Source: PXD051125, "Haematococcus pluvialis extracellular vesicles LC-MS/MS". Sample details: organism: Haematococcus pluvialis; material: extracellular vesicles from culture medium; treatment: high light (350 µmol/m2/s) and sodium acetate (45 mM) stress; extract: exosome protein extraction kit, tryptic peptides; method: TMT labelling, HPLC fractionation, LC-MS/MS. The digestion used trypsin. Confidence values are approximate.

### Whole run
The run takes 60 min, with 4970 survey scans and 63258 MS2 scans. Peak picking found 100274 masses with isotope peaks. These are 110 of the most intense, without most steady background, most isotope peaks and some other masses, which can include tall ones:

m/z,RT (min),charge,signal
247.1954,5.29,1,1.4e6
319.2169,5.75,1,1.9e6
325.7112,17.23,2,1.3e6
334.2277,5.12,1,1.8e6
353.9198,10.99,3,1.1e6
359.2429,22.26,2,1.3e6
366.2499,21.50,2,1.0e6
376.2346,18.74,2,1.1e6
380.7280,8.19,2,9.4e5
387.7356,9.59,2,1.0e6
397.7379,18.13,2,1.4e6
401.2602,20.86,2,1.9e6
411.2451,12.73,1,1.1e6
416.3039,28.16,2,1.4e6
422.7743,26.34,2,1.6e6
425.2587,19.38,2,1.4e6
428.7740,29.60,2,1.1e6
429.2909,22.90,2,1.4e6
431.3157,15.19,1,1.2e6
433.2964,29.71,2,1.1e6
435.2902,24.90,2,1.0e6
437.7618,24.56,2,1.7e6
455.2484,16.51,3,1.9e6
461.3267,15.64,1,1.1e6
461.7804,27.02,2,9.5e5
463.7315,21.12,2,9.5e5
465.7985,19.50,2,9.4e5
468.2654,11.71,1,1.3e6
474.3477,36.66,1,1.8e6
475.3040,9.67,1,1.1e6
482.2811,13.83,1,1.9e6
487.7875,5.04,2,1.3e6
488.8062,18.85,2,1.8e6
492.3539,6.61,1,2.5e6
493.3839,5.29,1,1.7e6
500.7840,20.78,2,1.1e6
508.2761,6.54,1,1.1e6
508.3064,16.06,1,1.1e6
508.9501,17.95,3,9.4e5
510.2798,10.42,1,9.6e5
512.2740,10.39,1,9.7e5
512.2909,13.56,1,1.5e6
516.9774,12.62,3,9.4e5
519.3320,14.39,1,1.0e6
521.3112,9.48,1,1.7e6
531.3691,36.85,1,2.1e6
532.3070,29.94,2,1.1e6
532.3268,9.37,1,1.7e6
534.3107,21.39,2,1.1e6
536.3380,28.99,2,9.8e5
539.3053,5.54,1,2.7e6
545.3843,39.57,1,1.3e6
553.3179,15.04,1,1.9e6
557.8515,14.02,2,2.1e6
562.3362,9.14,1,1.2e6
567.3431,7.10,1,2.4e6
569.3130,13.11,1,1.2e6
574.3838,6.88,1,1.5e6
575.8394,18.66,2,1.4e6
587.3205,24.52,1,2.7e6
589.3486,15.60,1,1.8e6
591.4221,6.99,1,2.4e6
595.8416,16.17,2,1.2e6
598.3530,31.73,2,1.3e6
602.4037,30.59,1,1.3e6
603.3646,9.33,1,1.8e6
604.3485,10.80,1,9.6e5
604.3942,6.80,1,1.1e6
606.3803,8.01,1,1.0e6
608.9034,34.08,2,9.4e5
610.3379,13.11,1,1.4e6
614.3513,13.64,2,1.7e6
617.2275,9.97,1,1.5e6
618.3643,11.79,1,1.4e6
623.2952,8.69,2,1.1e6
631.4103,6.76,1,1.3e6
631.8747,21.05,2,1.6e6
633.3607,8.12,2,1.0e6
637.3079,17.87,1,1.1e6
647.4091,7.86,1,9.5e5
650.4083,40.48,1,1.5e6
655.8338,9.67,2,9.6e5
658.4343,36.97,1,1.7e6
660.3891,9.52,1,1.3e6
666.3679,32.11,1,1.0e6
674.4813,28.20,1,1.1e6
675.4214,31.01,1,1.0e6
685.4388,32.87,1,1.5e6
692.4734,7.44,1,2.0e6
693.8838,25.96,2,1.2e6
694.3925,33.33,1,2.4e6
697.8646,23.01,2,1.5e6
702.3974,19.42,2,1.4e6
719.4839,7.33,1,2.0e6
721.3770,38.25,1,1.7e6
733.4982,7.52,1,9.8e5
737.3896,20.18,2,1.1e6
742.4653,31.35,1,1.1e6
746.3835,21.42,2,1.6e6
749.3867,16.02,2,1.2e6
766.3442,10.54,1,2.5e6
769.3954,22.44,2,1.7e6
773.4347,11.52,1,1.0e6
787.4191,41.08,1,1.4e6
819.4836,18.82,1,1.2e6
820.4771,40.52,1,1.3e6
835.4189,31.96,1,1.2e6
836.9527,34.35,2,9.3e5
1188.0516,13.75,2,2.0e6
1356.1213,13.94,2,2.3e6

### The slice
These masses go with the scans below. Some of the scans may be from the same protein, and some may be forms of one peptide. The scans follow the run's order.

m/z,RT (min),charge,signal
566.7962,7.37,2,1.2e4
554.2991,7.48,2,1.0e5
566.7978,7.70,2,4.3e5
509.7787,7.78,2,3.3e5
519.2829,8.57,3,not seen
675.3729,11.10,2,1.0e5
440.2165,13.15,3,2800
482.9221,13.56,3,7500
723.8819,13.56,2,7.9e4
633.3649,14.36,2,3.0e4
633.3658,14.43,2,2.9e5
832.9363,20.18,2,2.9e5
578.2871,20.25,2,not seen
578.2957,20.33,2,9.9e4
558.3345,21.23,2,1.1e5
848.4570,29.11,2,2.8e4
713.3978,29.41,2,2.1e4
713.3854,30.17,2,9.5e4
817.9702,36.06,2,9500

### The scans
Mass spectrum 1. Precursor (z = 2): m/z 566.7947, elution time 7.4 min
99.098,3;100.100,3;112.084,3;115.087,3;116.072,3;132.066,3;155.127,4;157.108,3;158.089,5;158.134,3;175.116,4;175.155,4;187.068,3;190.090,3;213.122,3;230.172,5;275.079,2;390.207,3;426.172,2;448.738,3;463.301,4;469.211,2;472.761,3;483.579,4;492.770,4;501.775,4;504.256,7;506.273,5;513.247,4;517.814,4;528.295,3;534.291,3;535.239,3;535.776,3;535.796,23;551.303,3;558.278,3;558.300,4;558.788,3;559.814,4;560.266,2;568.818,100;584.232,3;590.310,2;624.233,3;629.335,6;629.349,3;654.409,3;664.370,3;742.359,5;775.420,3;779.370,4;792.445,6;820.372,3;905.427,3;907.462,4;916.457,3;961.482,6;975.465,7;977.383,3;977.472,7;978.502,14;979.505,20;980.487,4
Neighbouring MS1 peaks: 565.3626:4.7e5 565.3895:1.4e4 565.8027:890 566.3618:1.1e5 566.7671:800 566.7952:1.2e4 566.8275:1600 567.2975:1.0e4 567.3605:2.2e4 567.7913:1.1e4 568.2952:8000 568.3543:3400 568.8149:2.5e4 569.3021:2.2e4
Labelled peaks:
175.12: y1 +R
390.21: y4 +SGA
504.26: y5 +N
629.35: b4
157.11: y1-H2O
558.28: prec-NH3^2+
230.17: whole tag
Potential peptides:
1. [TMT6plex]-NVADNSGAR, doubtful, 30%
2. other, leaning, 70%

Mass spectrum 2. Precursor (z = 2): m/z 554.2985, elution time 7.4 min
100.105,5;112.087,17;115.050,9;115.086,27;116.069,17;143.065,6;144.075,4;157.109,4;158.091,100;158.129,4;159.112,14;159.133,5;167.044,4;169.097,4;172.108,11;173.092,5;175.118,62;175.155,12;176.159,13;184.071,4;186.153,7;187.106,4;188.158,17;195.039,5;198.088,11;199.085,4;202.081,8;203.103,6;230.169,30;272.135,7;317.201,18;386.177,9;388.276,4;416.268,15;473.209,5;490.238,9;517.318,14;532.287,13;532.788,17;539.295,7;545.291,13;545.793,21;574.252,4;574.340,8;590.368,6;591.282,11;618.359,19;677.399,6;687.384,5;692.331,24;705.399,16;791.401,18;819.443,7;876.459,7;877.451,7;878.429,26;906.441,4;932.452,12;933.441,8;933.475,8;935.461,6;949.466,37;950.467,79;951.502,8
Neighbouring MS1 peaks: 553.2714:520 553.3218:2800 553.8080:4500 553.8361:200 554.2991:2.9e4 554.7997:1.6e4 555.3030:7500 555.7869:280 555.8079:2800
Labelled peaks:
175.12: y1 +R
490.24: y5
591.28: y6 +T
692.33: y7 +T
791.40: y8 +V
317.20: b1 +[TMT6plex]-S
416.27: b2 +V
517.32: b3 +T
618.36: b4 +T
705.40: b5 +S
819.44: b6 +N
876.46: b7 +G
933.48: b8 +G
157.11: y1-H2O
158.09: y1-NH3
272.14: y3-NH3
386.18: y4-NH3
473.21: y5-NH3
574.25: y6-NH3
687.38: b5-H2O
388.28: a2
590.37: a4
677.40: a5
545.29: prec-H2O^2+
545.79: prec-NH3^2+
115.05: GG internal
184.07: SN-H2O internal
202.08: SN internal
203.10: TT internal
112.09: immonium R-NH3
230.17: whole tag
Potential peptides:
1. [TMT6plex]-SVTTSNGGR, confident, 99%

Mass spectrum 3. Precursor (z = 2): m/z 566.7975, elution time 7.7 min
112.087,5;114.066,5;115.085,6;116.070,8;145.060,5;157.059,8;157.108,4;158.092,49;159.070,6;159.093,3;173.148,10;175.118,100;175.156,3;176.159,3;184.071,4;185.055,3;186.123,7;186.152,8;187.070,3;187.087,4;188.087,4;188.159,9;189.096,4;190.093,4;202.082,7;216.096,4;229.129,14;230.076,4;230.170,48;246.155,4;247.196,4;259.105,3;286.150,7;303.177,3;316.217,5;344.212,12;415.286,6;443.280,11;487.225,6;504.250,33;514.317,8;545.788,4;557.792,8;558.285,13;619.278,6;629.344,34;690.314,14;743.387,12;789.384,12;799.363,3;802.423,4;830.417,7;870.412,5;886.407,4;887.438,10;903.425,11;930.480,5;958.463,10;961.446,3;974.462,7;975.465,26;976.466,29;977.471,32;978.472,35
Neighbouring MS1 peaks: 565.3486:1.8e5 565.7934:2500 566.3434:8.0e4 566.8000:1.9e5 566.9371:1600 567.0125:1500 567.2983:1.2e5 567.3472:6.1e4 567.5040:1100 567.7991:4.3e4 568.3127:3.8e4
Labelled peaks:
175.12: y1 +R
246.16: y2 +A
303.18: y3 +G
504.25: y5 +NS
619.28: y6 +D
690.31: y7 +A
789.38: y8 +V
344.21: b1 +[TMT6plex]-N
443.28: b2 +V
514.32: b3 +A
629.34: b4 +D
743.39: b5 +N
830.42: b6 +S
887.44: b7 +G
157.11: y1-H2O
158.09: y1-NH3
229.13: y2-NH3
286.15: y3-NH3
487.23: y5-NH3
870.41: b7-NH3
316.22: a1
415.29: a2
802.42: a6
557.79: prec-H2O^2+
558.29: prec-NH3^2+
145.06: SG internal
184.07: NS-H2O internal
187.07: AD internal
202.08: NS internal
216.10: SGA internal
230.08: DN internal
259.11: NSG internal
112.09: immonium R-NH3
230.17: whole tag
159.09: y1-NH3 iso1
Potential peptides:
1. [TMT6plex]-NVADNSGAR, confident, 99%

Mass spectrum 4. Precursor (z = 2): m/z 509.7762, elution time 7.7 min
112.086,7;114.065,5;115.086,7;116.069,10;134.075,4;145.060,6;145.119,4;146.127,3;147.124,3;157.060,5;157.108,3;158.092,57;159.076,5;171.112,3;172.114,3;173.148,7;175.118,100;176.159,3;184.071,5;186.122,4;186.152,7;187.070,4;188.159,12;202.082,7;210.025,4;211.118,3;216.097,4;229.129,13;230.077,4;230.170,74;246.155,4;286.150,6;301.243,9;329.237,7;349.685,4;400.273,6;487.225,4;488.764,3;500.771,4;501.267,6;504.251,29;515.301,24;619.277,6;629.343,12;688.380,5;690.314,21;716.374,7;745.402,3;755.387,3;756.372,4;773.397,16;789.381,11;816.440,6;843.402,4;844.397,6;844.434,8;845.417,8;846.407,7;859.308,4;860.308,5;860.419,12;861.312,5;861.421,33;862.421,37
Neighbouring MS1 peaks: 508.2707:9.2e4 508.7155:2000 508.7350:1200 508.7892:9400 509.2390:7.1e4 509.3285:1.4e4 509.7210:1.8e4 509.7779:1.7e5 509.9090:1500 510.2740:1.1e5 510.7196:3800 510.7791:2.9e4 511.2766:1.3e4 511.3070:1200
Against scan 3, the neutral mass is about 114.04 Da lighter. The peaks in common include that scan's y1, y2, y5, y6 and y7. Shifted by that mass: scan 3's b2 to 329.24 (b1 here), b3 to 400.27 (b2 here), b4 to 515.30 (b3 here), b5 to 629.34 (b4 here), b6 to 716.37 (b5 here).
Labelled peaks:
175.12: y1 +R
246.16: y2 +A
504.25: y5 +NSG
619.28: y6 +D
690.31: y7 +A
329.24: b1 +[TMT6plex]-V
400.27: b2 +A
515.30: b3 +D
629.34: b4 +N
716.37: b5 +S
773.40: b6 +G
844.43: b7 +A
157.11: y1-H2O
158.09: y1-NH3
229.13: y2-NH3
286.15: y3-NH3
487.23: y5-NH3
755.39: b6-H2O
756.37: b6-NH3
301.24: a1
688.38: a5
745.40: a6
816.44: a7
500.77: prec-H2O^2+
501.27: prec-NH3^2+
145.06: SG internal
159.08: AD-CO internal
184.07: NS-H2O internal
187.07: AD internal
202.08: NS internal
216.10: SGA internal
230.08: DN internal
112.09: immonium R-NH3
230.17: whole tag
Potential peptides:
1. [TMT6plex]-VADNSGAR, confident, 99%

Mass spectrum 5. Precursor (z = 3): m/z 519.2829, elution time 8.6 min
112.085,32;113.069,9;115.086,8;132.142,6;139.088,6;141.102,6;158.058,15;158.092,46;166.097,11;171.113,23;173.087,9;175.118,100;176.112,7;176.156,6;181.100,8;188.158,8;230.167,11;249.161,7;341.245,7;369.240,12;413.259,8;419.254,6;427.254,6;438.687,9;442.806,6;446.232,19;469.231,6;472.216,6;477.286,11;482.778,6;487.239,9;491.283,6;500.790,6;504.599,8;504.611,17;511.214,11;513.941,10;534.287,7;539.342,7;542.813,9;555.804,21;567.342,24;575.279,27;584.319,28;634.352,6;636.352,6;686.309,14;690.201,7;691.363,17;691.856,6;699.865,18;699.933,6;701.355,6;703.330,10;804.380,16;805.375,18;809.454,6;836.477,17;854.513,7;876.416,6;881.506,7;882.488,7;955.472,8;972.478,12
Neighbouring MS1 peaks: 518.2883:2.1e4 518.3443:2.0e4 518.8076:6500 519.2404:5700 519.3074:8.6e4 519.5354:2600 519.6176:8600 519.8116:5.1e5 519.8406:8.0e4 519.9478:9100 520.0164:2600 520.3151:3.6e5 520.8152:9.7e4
Labelled peaks:
175.12: y1 +R
446.23: y4 +GVD
575.28: y5 +E
703.33: y6 +Q
804.38: y7 +T
972.48: y9 +PA
427.25: b6^2+
491.28: b7^2+ +Q
555.80: b8^2+ +E
584.32: b9^2+ +G
691.36: b11^2+ +VD
158.09: y1-NH3
686.31: y6-NH3
567.34: b3-NH3
836.48: b6-NH3
482.78: b7-NH3^2+
112.09: immonium R-NH3
230.17: whole tag
Potential peptides:
1. [TMT6plex]-RPTPATQEGVDR, confident, 99%

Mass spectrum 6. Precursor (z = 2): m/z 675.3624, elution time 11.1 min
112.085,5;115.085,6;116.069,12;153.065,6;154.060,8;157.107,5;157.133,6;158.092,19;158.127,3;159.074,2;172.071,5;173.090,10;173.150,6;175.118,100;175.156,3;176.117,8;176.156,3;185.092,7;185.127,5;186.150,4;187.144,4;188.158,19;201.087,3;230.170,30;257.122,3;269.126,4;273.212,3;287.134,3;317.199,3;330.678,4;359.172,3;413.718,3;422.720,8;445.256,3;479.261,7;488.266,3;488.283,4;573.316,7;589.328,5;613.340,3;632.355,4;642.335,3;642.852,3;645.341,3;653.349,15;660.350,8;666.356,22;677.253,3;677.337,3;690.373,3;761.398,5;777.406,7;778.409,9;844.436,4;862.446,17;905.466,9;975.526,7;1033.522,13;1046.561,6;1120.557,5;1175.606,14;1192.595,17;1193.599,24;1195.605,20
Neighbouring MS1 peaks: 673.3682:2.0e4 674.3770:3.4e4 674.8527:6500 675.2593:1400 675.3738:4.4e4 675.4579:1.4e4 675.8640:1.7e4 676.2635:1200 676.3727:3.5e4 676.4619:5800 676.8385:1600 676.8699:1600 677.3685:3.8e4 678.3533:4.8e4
Labelled peaks:
175.12: y1 +R
488.28: y4 +LAE
589.33: y5 +T
690.37: y6 +T
777.41: y7 +S
905.47: y8 +Q
1033.52: y9 +Q
317.20: b1 +[TMT6plex]-S
445.26: b2 +Q
573.32: b3 +Q
660.35: b4 +S
761.40: b5 +T
862.45: b6 +T
975.53: b7 +L
1046.56: b8 +A
1175.61: b9 +E
157.11: y1-H2O
158.09: y1-NH3
287.13: y2-NH3
642.34: b4-H2O
844.44: b6-H2O
632.36: a4
666.36: prec-H2O^2+
157.13: LA-CO internal
173.09: AE-CO internal
185.13: LA internal
201.09: AE internal
257.12: QQ internal
112.09: immonium R-NH3
230.17: whole tag
Potential peptides:
1. [TMT6plex]-SQQSTTLAER, confident, 99%

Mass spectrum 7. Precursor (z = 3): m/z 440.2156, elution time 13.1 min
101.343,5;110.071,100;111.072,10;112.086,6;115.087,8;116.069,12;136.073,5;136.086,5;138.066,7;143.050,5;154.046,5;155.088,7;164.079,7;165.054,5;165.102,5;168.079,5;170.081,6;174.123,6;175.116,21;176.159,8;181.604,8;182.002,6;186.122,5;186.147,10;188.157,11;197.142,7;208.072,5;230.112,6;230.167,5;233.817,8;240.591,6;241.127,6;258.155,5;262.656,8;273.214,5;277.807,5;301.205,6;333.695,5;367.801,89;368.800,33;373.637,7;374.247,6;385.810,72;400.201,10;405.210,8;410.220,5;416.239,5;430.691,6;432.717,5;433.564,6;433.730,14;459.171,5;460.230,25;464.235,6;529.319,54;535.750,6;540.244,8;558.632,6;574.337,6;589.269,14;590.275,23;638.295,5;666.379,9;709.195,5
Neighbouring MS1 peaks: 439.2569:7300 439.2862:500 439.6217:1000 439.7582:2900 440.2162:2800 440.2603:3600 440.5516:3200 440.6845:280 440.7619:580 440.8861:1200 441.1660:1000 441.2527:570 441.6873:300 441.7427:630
Labelled peaks:
175.12: y1 +R
301.21: b1 +[TMT6plex]-A
529.32: b3 +LD
666.38: b4 +H
333.70: b4^2+
433.73: b6^2+ +EA
460.23: y4-CH4SO
273.21: a1
110.07: immonium H
112.09: immonium R-NH3
Potential peptides:
1. [TMT6plex]-ALDHEAM[Oxidation]MR, tentative, 45%
2. [TMT6plex]-ALDHEAMM[Oxidation]R, tentative, 40%
3. other, doubtful, 15%

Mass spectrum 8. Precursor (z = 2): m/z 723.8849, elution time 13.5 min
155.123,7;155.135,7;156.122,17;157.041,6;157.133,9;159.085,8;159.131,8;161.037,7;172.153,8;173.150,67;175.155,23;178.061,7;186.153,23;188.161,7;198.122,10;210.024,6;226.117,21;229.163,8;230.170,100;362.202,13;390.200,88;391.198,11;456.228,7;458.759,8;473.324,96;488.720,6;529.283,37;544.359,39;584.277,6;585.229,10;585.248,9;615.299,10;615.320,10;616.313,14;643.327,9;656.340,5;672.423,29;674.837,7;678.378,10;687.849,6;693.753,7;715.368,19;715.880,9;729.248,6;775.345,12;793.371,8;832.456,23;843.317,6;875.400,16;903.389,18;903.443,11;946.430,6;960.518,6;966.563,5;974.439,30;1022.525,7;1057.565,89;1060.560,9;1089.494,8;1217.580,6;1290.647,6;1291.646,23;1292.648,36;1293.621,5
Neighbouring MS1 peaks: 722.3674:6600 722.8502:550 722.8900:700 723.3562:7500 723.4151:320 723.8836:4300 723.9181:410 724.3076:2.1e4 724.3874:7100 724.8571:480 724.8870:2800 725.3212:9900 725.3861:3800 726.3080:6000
Labelled peaks:
473.32: y2 +PK[TMT6plex]
544.36: y3 +A
672.42: y4 +Q
832.46: y5 +C[Carbamidomethyl]
960.52: y6 +Q
1057.57: y7 +P
529.28: y7^2+
390.20: b1 +[TMT6plex]-C[Carbamidomethyl]
615.32: b3 +PQ
775.35: b4 +C[Carbamidomethyl]
903.39: b5 +Q
974.44: b6 +A
362.20: a1
875.40: a5
715.37: prec-NH3^2+
198.12: PQ-CO internal
226.12: PQ internal
585.25: PQC[Carbamidomethyl]QA internal
230.17: whole tag
Potential peptides:
1. [TMT6plex]-C[Carbamidomethyl]PQC[Carbamidomethyl]QAPK[TMT6plex], confident, 99%

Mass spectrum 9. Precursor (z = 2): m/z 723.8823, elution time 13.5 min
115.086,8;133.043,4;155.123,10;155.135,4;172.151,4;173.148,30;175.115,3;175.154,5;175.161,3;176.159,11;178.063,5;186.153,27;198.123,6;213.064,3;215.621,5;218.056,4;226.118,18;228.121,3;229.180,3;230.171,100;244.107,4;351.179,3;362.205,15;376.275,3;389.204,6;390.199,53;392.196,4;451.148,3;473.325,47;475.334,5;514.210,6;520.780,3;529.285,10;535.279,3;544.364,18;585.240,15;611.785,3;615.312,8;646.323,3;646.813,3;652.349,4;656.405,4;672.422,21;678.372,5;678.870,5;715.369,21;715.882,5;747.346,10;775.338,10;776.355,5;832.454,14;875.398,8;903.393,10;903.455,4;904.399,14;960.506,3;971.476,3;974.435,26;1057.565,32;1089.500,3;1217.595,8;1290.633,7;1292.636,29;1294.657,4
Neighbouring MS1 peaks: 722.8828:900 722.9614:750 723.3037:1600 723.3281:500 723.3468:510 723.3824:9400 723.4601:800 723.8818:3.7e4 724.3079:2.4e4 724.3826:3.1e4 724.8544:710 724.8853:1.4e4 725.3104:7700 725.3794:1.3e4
Same precursor as scan 8 and at about the same time. Shared peaks include that scan's b6, y2, y3, y4, y5, y6, y7 and y7^2+.
Labelled peaks:
376.28: y1 +K[TMT6plex]
473.33: y2 +P
544.36: y3 +A
672.42: y4 +Q
832.45: y5 +C[Carbamidomethyl]
960.51: y6 +Q
1057.57: y7 +P
529.29: y7^2+
390.20: b1 +[TMT6plex]-C[Carbamidomethyl]
615.31: b3 +PQ
775.34: b4 +C[Carbamidomethyl]
903.39: b5 +Q
974.44: b6 +A
520.78: y7-NH3^2+
362.21: a1
747.35: a4
875.40: a5
715.37: prec-NH3^2+
198.12: PQ-CO internal
226.12: PQ internal
585.24: PQC[Carbamidomethyl]QA internal
133.04: immonium C(cam)
230.17: whole tag
Potential peptides:
1. [TMT6plex]-C[Carbamidomethyl]PQC[Carbamidomethyl]QAPK[TMT6plex], confident, 99%

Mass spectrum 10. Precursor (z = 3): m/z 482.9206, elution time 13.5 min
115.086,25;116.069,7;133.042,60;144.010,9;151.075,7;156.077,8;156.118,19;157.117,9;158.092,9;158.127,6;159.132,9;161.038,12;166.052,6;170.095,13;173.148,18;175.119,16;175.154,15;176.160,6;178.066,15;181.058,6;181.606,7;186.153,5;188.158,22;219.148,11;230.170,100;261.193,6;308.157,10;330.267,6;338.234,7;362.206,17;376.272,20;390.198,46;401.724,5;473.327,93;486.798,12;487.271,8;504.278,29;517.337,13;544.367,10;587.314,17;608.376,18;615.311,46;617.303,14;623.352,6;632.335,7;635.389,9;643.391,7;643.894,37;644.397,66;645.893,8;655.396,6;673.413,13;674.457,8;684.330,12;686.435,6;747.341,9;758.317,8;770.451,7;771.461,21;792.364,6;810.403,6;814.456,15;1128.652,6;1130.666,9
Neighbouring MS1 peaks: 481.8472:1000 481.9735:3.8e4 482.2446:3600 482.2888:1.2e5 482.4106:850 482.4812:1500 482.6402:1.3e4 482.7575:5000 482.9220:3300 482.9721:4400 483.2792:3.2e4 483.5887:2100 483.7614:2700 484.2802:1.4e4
The same neutral mass as scan 9, at another charge and at about the same time. Recurring here: scan 9's b1, b3, y1, y2 and y3.
Labelled peaks:
376.27: y1 +K[TMT6plex]
473.33: y2 +P
544.37: y3 +A
390.20: b1 +[TMT6plex]-C[Carbamidomethyl]
615.31: b3 +PQ
655.40: y4-NH3
758.32: b4-NH3
362.21: a1
587.31: a3
133.04: immonium C(cam)
230.17: whole tag
Potential peptides:
1. [TMT6plex]-C[Carbamidomethyl]PQC[Carbamidomethyl]QAPK[TMT6plex], fairly confident, 95%

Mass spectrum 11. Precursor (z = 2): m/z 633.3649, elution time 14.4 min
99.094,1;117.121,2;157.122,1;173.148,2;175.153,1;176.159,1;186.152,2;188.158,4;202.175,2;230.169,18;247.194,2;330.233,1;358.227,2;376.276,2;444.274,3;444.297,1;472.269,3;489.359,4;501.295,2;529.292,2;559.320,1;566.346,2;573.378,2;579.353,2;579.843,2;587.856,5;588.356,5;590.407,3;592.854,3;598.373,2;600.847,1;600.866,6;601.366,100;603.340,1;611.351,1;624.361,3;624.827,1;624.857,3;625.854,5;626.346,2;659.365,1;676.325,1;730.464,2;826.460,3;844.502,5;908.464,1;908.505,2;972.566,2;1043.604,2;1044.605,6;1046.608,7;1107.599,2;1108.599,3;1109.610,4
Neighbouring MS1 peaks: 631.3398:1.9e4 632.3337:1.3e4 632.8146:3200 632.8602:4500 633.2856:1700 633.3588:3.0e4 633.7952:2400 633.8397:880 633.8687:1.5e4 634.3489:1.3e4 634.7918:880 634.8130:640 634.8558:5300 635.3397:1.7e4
Labelled peaks:
376.28: y1 +K[TMT6plex]
489.36: y2 +I
590.41: y3 +T
908.51: y6 +NGM[Oxidation]
358.23: b1 +[TMT6plex]-Q
472.27: b2 +N
529.29: b3 +G
676.33: b4 +M[Oxidation]
573.38: y3-NH3
730.46: y5-CH4SO
844.50: y6-CH4SO
826.46: b6-CH4SO
330.23: a1
444.27: a2
501.30: a3
601.37: prec-CH4SO^2+
624.36: prec-H2O^2+
624.86: prec-NH3^2+
230.17: whole tag
Potential peptides:
1. [TMT6plex]-QNGM[Oxidation]TIK[TMT6plex], fairly confident, 90%

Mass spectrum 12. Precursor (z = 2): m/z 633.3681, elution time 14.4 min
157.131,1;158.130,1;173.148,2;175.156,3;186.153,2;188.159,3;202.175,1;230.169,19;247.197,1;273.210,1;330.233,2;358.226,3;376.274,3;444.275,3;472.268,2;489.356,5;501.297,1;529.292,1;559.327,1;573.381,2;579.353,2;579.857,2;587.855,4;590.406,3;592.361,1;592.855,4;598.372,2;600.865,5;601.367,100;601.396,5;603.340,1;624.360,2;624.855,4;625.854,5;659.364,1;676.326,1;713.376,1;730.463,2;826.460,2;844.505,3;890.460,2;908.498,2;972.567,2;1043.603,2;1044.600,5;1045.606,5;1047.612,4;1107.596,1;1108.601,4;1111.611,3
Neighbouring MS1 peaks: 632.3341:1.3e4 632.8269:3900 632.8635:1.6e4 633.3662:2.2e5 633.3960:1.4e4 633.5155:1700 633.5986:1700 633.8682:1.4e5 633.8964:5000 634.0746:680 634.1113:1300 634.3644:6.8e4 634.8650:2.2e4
The same precursor as scan 11 and at about the same time. Shared peaks include scan 11's b1, b2, b3, b4, y1, y2, y3 and y6.
Labelled peaks:
376.27: y1 +K[TMT6plex]
489.36: y2 +I
590.41: y3 +T
908.50: y6 +NGM[Oxidation]
358.23: b1 +[TMT6plex]-Q
472.27: b2 +N
529.29: b3 +G
676.33: b4 +M[Oxidation]
890.46: b6 +TI
573.38: y3-NH3
730.46: y5-CH4SO
844.51: y6-CH4SO
713.38: b5-CH4SO
826.46: b6-CH4SO
330.23: a1
444.28: a2
501.30: a3
601.37: prec-CH4SO^2+
624.36: prec-H2O^2+
624.86: prec-NH3^2+
230.17: whole tag
Potential peptides:
1. [TMT6plex]-QNGM[Oxidation]TIK[TMT6plex], fairly confident, 90%

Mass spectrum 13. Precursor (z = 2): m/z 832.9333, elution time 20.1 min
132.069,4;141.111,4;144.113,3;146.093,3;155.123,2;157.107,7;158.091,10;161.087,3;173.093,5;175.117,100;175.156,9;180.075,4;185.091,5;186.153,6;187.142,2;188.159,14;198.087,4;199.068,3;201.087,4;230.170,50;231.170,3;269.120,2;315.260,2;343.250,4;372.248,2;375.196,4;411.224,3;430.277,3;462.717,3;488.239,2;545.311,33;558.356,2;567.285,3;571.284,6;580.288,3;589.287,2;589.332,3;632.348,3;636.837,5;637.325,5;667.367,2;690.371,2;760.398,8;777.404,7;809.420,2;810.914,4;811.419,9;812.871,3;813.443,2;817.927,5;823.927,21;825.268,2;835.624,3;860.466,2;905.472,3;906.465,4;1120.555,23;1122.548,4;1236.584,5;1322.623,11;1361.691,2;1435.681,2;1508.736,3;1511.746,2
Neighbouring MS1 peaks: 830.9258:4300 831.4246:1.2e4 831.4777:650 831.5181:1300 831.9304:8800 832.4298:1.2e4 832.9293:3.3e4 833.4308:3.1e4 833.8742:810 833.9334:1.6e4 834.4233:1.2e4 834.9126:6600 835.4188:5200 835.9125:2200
Compared with scan 6, this peptide measures about 315.14 Da heavier. Recurring here: that scan's y1, y5, y6, y7 and y8. Shifted by that mass: scan 6's b1 to 632.35 (b4 here), b2 to 760.40 (b5 here), b8 to 1361.69 (b11 here).
Labelled peaks:
175.12: y1 +R
375.20: y3 +AE
589.33: y5 +TL
690.37: y6 +T
777.40: y7 +S
905.47: y8 +Q
1120.56: y10 +SQ
1322.62: y12 +SD
343.25: b1 +[TMT6plex]-L
430.28: b2 +S
545.31: b3 +D
632.35: b4 +S
760.40: b5 +Q
1361.69: b11
157.11: y1-H2O
158.09: y1-NH3
315.26: a1
823.93: prec-H2O^2+
201.09: AE internal
230.17: whole tag
Potential peptides:
1. [TMT6plex]-LSDSQQSTTLAER, confident, 99%

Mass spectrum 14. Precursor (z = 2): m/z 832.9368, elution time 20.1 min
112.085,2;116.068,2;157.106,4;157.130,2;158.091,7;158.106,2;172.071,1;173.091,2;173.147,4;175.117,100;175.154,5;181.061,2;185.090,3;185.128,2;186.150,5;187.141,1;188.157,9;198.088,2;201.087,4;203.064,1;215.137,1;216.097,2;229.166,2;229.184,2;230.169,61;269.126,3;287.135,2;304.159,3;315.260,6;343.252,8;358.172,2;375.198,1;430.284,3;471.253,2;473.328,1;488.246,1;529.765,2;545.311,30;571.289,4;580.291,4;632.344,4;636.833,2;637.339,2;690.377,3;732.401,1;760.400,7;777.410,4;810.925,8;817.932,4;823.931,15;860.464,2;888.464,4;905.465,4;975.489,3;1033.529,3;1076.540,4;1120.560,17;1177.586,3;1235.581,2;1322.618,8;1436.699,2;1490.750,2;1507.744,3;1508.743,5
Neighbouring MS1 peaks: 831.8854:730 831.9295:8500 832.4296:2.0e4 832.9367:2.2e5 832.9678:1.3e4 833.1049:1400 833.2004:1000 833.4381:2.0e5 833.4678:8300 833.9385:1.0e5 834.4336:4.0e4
Same precursor as scan 13 and at about the same time. The peaks in common include that scan's b5, y1, y3, y6, y7, y8, y10 and y12.
Labelled peaks:
175.12: y1 +R
304.16: y2 +E
375.20: y3 +A
690.38: y6 +TTL
777.41: y7 +S
905.47: y8 +Q
1033.53: y9 +Q
1120.56: y10 +S
1235.58: y11 +D
1322.62: y12 +S
343.25: b1 +[TMT6plex]-L
430.28: b2 +S
545.31: b3 +D
632.34: b4 +S
760.40: b5 +Q
888.46: b6 +Q
975.49: b7 +S
1076.54: b8 +T
1177.59: b9 +T
1490.75: b12 +LAE
157.11: y1-H2O
158.09: y1-NH3
287.14: y2-NH3
358.17: y3-NH3
471.25: y4-NH3
315.26: a1
732.40: a5
860.46: a6
823.93: prec-H2O^2+
173.09: AE-CO internal
185.13: LA internal
198.09: SQ-H2O internal
201.09: AE internal
203.06: SD internal
215.14: TL internal
216.10: SQ internal
112.09: immonium R-NH3
230.17: whole tag
Potential peptides:
1. [TMT6plex]-LSDSQQSTTLAER, confident, 99%

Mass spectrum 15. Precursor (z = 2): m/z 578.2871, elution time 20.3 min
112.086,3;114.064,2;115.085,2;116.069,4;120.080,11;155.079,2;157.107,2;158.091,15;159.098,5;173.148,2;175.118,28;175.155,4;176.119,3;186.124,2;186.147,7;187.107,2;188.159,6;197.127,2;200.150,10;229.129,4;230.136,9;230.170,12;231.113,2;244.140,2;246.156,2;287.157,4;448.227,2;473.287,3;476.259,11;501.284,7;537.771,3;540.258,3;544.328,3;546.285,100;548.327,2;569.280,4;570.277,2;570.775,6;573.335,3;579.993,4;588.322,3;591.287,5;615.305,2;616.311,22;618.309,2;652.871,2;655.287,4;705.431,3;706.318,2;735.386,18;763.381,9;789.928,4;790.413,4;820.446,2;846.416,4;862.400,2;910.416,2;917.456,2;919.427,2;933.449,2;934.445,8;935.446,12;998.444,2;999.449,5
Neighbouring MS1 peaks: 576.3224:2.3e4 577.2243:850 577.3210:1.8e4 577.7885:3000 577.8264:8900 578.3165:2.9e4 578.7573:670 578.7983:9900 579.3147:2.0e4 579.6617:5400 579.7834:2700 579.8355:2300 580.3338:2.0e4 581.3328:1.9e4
Labelled peaks:
175.12: y1 +R
246.16: y2 +A
540.26: y4 +FM[Oxidation]
655.29: y5 +D
501.28: b3 +[TMT6plex]-GVD
616.31: b4 +D
763.38: b5 +F
910.42: b6 +M[Oxidation]
157.11: y1-H2O
158.09: y1-NH3
229.13: y2-NH3
476.26: y4-CH4SO
591.29: y5-CH4SO
846.42: b6-CH4SO
917.46: b7-CH4SO
473.29: a3
735.39: a5
546.29: prec-CH4SO^2+
569.28: prec-H2O^2+
112.09: immonium R-NH3
120.08: immonium F
230.17: whole tag
Potential peptides:
1. [TMT6plex]-GVDDFM[Oxidation]AR, confident, 99%

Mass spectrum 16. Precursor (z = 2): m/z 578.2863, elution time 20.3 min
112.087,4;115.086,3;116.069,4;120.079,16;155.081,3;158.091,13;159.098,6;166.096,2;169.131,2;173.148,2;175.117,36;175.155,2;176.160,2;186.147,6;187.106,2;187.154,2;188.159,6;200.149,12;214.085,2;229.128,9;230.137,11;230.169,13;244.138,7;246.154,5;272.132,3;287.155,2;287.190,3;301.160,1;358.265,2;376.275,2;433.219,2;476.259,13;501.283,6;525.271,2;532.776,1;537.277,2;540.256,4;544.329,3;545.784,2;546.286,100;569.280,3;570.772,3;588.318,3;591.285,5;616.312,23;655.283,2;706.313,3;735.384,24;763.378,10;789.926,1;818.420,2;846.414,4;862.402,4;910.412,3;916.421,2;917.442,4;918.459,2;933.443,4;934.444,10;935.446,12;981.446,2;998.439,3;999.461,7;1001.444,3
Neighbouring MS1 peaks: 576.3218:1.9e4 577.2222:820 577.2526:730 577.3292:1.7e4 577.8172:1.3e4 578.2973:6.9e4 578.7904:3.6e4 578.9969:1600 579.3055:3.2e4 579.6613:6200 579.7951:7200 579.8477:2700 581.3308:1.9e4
The same precursor as scan 15 and at about the same time. Shared peaks include that scan's b3, b4, b5, b6, y1, y2, y4 and y5.
Labelled peaks:
175.12: y1 +R
246.15: y2 +A
540.26: y4 +FM[Oxidation]
655.28: y5 +D
287.19: b1 +[TMT6plex]-G
501.28: b3 +VD
616.31: b4 +D
763.38: b5 +F
910.41: b6 +M[Oxidation]
981.45: b7 +A
158.09: y1-NH3
229.13: y2-NH3
476.26: y4-CH4SO
591.29: y5-CH4SO
706.31: y6-CH4SO
846.41: b6-CH4SO
358.27: a2
588.32: a4
735.38: a5
546.29: prec-CH4SO^2+
569.28: prec-H2O^2+
112.09: immonium R-NH3
120.08: immonium F
230.17: whole tag
Potential peptides:
1. [TMT6plex]-GVDDFM[Oxidation]AR, confident, 99%

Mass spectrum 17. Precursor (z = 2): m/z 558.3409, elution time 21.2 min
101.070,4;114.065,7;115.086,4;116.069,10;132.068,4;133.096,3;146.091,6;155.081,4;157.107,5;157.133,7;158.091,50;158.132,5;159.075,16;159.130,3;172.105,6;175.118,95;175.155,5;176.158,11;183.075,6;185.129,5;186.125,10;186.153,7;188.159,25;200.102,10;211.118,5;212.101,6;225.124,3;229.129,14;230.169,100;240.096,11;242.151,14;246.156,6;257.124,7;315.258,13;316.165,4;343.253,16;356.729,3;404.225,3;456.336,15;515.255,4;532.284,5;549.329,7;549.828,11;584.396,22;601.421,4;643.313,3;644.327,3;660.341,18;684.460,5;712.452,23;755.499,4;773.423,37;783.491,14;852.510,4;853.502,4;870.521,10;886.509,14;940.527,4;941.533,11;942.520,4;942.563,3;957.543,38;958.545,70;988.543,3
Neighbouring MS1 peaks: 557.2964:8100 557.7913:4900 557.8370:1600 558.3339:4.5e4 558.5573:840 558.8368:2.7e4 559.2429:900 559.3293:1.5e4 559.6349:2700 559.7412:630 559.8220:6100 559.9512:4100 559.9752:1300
Labelled peaks:
175.12: y1 +R
246.16: y2 +A
404.23: y4 +AS
532.28: y5 +Q
660.34: y6 +Q
773.42: y7 +L
343.25: b1 +[TMT6plex]-I
456.34: b2 +L
584.40: b3 +Q
712.45: b4 +Q
783.49: b5 +A
870.52: b6 +S
157.11: y1-H2O
158.09: y1-NH3
229.13: y2-NH3
316.17: y3-NH3
515.26: y5-NH3
643.31: y6-NH3
852.51: b6-H2O
853.50: b6-NH3
315.26: a1
684.46: a4
755.50: a5
549.33: prec-H2O^2+
549.83: prec-NH3^2+
159.08: AS internal
200.10: QA internal
242.15: LQ internal
257.12: QQ internal
101.07: immonium Q
230.17: whole tag
Potential peptides:
1. [TMT6plex]-ILQQASAR, confident, 99%

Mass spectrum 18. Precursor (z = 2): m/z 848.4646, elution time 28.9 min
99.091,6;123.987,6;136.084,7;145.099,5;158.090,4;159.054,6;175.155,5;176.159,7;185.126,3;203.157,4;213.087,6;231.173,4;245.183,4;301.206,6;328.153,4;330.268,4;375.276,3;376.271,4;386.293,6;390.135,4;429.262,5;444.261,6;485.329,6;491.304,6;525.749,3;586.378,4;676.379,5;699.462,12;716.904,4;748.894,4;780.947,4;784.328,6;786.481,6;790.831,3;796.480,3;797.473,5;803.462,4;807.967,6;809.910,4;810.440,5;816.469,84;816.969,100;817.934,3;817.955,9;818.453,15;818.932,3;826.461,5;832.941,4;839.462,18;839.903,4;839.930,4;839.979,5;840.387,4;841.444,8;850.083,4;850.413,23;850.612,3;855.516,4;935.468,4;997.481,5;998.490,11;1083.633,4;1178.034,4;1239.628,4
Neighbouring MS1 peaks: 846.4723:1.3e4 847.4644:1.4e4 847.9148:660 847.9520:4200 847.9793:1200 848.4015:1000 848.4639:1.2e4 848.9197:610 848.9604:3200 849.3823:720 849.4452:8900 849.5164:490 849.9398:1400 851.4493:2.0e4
Labelled peaks:
376.27: y1 +K[TMT6plex]
491.30: y2 +D
676.38: y4 +NA
997.48: y7 +SSM[Oxidation]
301.21: b1 +[TMT6plex]-A
485.33: b3 +LA
586.38: b4 +T
699.46: b5 +L
786.48: b6 +S
855.52: b7-H2O
386.29: a2
816.47: prec-CH4SO^2+
839.46: prec-H2O^2+
816.97: prec-CH4SO^2+ iso1
Potential peptides:
1. [TMT6plex]-ALATLSSM[Oxidation]NADK[TMT6plex], confident, 99%

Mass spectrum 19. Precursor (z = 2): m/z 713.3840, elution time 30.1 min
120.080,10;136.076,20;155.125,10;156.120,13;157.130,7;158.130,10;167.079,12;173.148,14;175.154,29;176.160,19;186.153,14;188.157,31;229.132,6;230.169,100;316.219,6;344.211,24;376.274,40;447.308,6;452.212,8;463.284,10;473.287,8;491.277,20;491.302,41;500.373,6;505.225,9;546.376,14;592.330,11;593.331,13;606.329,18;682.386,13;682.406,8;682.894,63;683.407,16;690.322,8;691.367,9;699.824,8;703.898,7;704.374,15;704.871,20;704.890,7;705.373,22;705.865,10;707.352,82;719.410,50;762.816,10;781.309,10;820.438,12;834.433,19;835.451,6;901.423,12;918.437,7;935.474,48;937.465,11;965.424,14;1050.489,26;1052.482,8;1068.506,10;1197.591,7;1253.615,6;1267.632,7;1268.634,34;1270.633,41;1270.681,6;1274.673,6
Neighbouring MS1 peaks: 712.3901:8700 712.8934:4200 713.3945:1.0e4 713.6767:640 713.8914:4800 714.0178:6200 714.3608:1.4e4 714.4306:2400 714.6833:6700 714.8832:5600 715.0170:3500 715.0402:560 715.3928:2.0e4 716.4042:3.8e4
Labelled peaks:
376.27: y1 +K[TMT6plex]
491.30: y2 +D
606.33: y3 +D
719.41: y4 +I
834.43: y5 +D
344.21: b1 +[TMT6plex]-N
491.28: b2 +F
592.33: b3 +T
707.35: b4 +D
820.44: b5 +I
935.47: b6 +D
1050.49: b7 +D
473.29: y2-H2O
690.32: b4-NH3
918.44: b6-NH3
316.22: a1
463.28: a2
704.37: prec-H2O^2+
704.87: prec-NH3^2+
120.08: immonium F
230.17: whole tag
705.37: prec-NH3^2+ iso1
Potential peptides:
1. [TMT6plex]-NFTDIDDK[TMT6plex], confident, 99%

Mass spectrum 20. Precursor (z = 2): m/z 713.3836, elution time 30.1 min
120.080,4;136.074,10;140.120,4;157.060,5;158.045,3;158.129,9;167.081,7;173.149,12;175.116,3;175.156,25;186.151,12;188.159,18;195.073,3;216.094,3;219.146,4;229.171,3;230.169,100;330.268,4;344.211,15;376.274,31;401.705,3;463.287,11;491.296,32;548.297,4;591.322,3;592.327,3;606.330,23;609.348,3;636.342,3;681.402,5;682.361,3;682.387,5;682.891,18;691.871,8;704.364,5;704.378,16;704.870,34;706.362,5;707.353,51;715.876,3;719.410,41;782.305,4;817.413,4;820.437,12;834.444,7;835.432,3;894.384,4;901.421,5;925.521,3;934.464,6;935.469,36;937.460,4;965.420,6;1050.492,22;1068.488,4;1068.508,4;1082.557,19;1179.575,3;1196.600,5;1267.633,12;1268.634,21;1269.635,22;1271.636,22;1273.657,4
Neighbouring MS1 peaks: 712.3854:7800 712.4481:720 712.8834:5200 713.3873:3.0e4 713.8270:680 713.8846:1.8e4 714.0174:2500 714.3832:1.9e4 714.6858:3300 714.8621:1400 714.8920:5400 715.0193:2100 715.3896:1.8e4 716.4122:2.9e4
The same precursor as scan 19 and at about the same time. Recurring here: scan 19's b5, b6, b7, y1, y2, y3, y4 and y5.
Labelled peaks:
376.27: y1 +K[TMT6plex]
491.30: y2 +D
606.33: y3 +D
719.41: y4 +I
834.44: y5 +D
1082.56: y7 +FT
344.21: b1 +[TMT6plex]-N
592.33: b3 +FT
707.35: b4 +D
820.44: b5 +I
935.47: b6 +D
1050.49: b7 +D
817.41: y5-NH3
463.29: a2
704.38: prec-H2O^2+
704.87: prec-NH3^2+
120.08: immonium F
230.17: whole tag
Potential peptides:
1. [TMT6plex]-NFTDIDDK[TMT6plex], confident, 98%

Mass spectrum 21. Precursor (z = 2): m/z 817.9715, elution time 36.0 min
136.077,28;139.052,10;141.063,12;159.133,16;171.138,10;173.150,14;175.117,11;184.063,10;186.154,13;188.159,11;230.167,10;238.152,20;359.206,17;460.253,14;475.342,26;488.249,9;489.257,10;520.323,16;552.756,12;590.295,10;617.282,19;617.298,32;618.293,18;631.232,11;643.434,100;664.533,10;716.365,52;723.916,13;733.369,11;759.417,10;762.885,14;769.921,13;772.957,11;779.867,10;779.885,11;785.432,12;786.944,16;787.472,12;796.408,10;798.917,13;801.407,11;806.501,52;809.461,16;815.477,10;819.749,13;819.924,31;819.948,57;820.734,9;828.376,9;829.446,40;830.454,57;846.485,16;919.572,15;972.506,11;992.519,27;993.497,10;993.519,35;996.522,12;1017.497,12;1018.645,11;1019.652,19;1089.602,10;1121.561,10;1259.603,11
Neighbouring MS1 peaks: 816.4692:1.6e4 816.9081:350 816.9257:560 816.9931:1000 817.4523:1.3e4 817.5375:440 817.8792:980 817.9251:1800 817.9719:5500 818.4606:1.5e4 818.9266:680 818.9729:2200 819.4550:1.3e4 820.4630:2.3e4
Labelled peaks:
475.34: y2 +VK[TMT6plex]
643.43: y4 +PA
806.50: y5 +Y
919.57: y6 +L
1018.65: y7 +V
488.25: b2 +[TMT6plex]-EE
617.30: b3 +E
716.37: b4 +V
829.45: b5 +L
992.52: b6 +Y
460.25: a2
809.46: prec-NH3^2+
136.08: immonium Y
230.17: whole tag
Potential peptides:
1. [TMT6plex]-EEEVLYPAVK[TMT6plex], confident, 99%

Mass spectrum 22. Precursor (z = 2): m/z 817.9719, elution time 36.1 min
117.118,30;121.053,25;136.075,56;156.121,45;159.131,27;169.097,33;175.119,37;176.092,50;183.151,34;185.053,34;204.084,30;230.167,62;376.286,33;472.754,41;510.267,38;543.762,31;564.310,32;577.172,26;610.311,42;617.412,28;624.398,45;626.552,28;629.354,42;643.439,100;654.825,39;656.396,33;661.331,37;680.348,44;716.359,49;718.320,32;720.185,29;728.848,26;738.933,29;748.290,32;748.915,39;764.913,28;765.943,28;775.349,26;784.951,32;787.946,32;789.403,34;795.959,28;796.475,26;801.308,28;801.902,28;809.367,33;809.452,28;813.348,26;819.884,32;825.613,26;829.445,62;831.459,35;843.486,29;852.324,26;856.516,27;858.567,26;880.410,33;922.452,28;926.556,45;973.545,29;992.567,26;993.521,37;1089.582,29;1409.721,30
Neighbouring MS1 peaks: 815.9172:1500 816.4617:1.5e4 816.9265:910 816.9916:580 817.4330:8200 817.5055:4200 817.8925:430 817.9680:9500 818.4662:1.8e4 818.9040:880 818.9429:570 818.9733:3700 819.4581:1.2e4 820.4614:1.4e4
Same precursor as scan 21 and at about the same time. Shared peaks include that scan's b4, b5 and y4.
Labelled peaks:
643.44: y4
716.36: b4
829.45: b5 +L
1089.58: b7 +YP
809.45: prec-NH3^2+
136.08: immonium Y
Potential peptides:
1. [TMT6plex]-EEEVLYPAVK[TMT6plex], fairly confident, 90%

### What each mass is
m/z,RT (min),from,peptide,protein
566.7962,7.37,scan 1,[TMT6plex]-NVADNSGAR (only a guess),"rpl14, if the peptide is right"
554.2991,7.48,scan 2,[TMT6plex]-SVTTSNGGR,PBP_domain domain-containing protein (A0A699YL73)
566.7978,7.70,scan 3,[TMT6plex]-NVADNSGAR,rpl14
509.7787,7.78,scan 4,[TMT6plex]-VADNSGAR,rpl14
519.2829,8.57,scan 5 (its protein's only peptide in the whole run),[TMT6plex]-RPTPATQEGVDR,Uncharacterized protein (A0A6A0A9J4) (rests on one peptide)
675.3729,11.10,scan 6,[TMT6plex]-SQQSTTLAER,PBP_domain domain-containing protein (A0A699YL73)
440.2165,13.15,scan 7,[TMT6plex]-ALDHEAM[Oxidation]MR (only a guess),"LCIB_C_CA domain-containing protein (A0A699ZCW7), if the peptide is right"
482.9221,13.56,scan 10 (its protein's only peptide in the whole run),[TMT6plex]-C[Carbamidomethyl]PQC[Carbamidomethyl]QAPK[TMT6plex],Rubredoxin-like domain-containing protein (A0A699Z5F8) (rests on one peptide)
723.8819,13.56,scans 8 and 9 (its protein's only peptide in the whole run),[TMT6plex]-C[Carbamidomethyl]PQC[Carbamidomethyl]QAPK[TMT6plex],Rubredoxin-like domain-containing protein (A0A699Z5F8) (rests on one peptide)
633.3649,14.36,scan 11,[TMT6plex]-QNGM[Oxidation]TIK[TMT6plex],rpl14
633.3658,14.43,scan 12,[TMT6plex]-QNGM[Oxidation]TIK[TMT6plex],rpl14
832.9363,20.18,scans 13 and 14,[TMT6plex]-LSDSQQSTTLAER,PBP_domain domain-containing protein (A0A699YL73)
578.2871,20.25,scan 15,[TMT6plex]-GVDDFM[Oxidation]AR,LCIB_C_CA domain-containing protein (A0A699ZCW7)
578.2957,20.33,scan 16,[TMT6plex]-GVDDFM[Oxidation]AR,LCIB_C_CA domain-containing protein (A0A699ZCW7)
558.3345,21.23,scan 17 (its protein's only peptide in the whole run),[TMT6plex]-ILQQASAR,Uncharacterized protein (A0A6A0ALZ7) (rests on one peptide)
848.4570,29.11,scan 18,[TMT6plex]-ALATLSSM[Oxidation]NADK[TMT6plex],Hemerythrin domain-containing protein (A0A699ZZ10)
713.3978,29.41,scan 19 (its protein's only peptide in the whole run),[TMT6plex]-NFTDIDDK[TMT6plex],tRNA synthetases class I catalytic domain-containing protein (A0A6A0AGJ4) (rests on one peptide)
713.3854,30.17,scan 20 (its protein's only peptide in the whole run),[TMT6plex]-NFTDIDDK[TMT6plex],tRNA synthetases class I catalytic domain-containing protein (A0A6A0AGJ4) (rests on one peptide)
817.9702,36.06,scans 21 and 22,[TMT6plex]-EEEVLYPAVK[TMT6plex],Hemerythrin domain-containing protein (A0A699ZZ10)

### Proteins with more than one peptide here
- Scans 2, 6, 13 and 14: 3 peptides of PBP_domain domain-containing protein (HaLaN_06440, A0A699YL73, Haematococcus lacustris). These scans cover residues 125-133 and 323-335 of its 500 residues.
- Scans 3, 4, 11 and 12: 3 peptides of Large ribosomal subunit protein uL14c (rpl14, A0A0S2ICW7, Haematococcus lacustris). These scans cover residues 9-17 and 69-75 of its 119 residues. Scan 1 may belong here too.
- Scans 18, 21 and 22: 2 peptides of Hemerythrin domain-containing protein (HaLaN_21773, A0A699ZZ10, Haematococcus lacustris). These scans cover residues 51-60 and 81-92 of its 191 residues.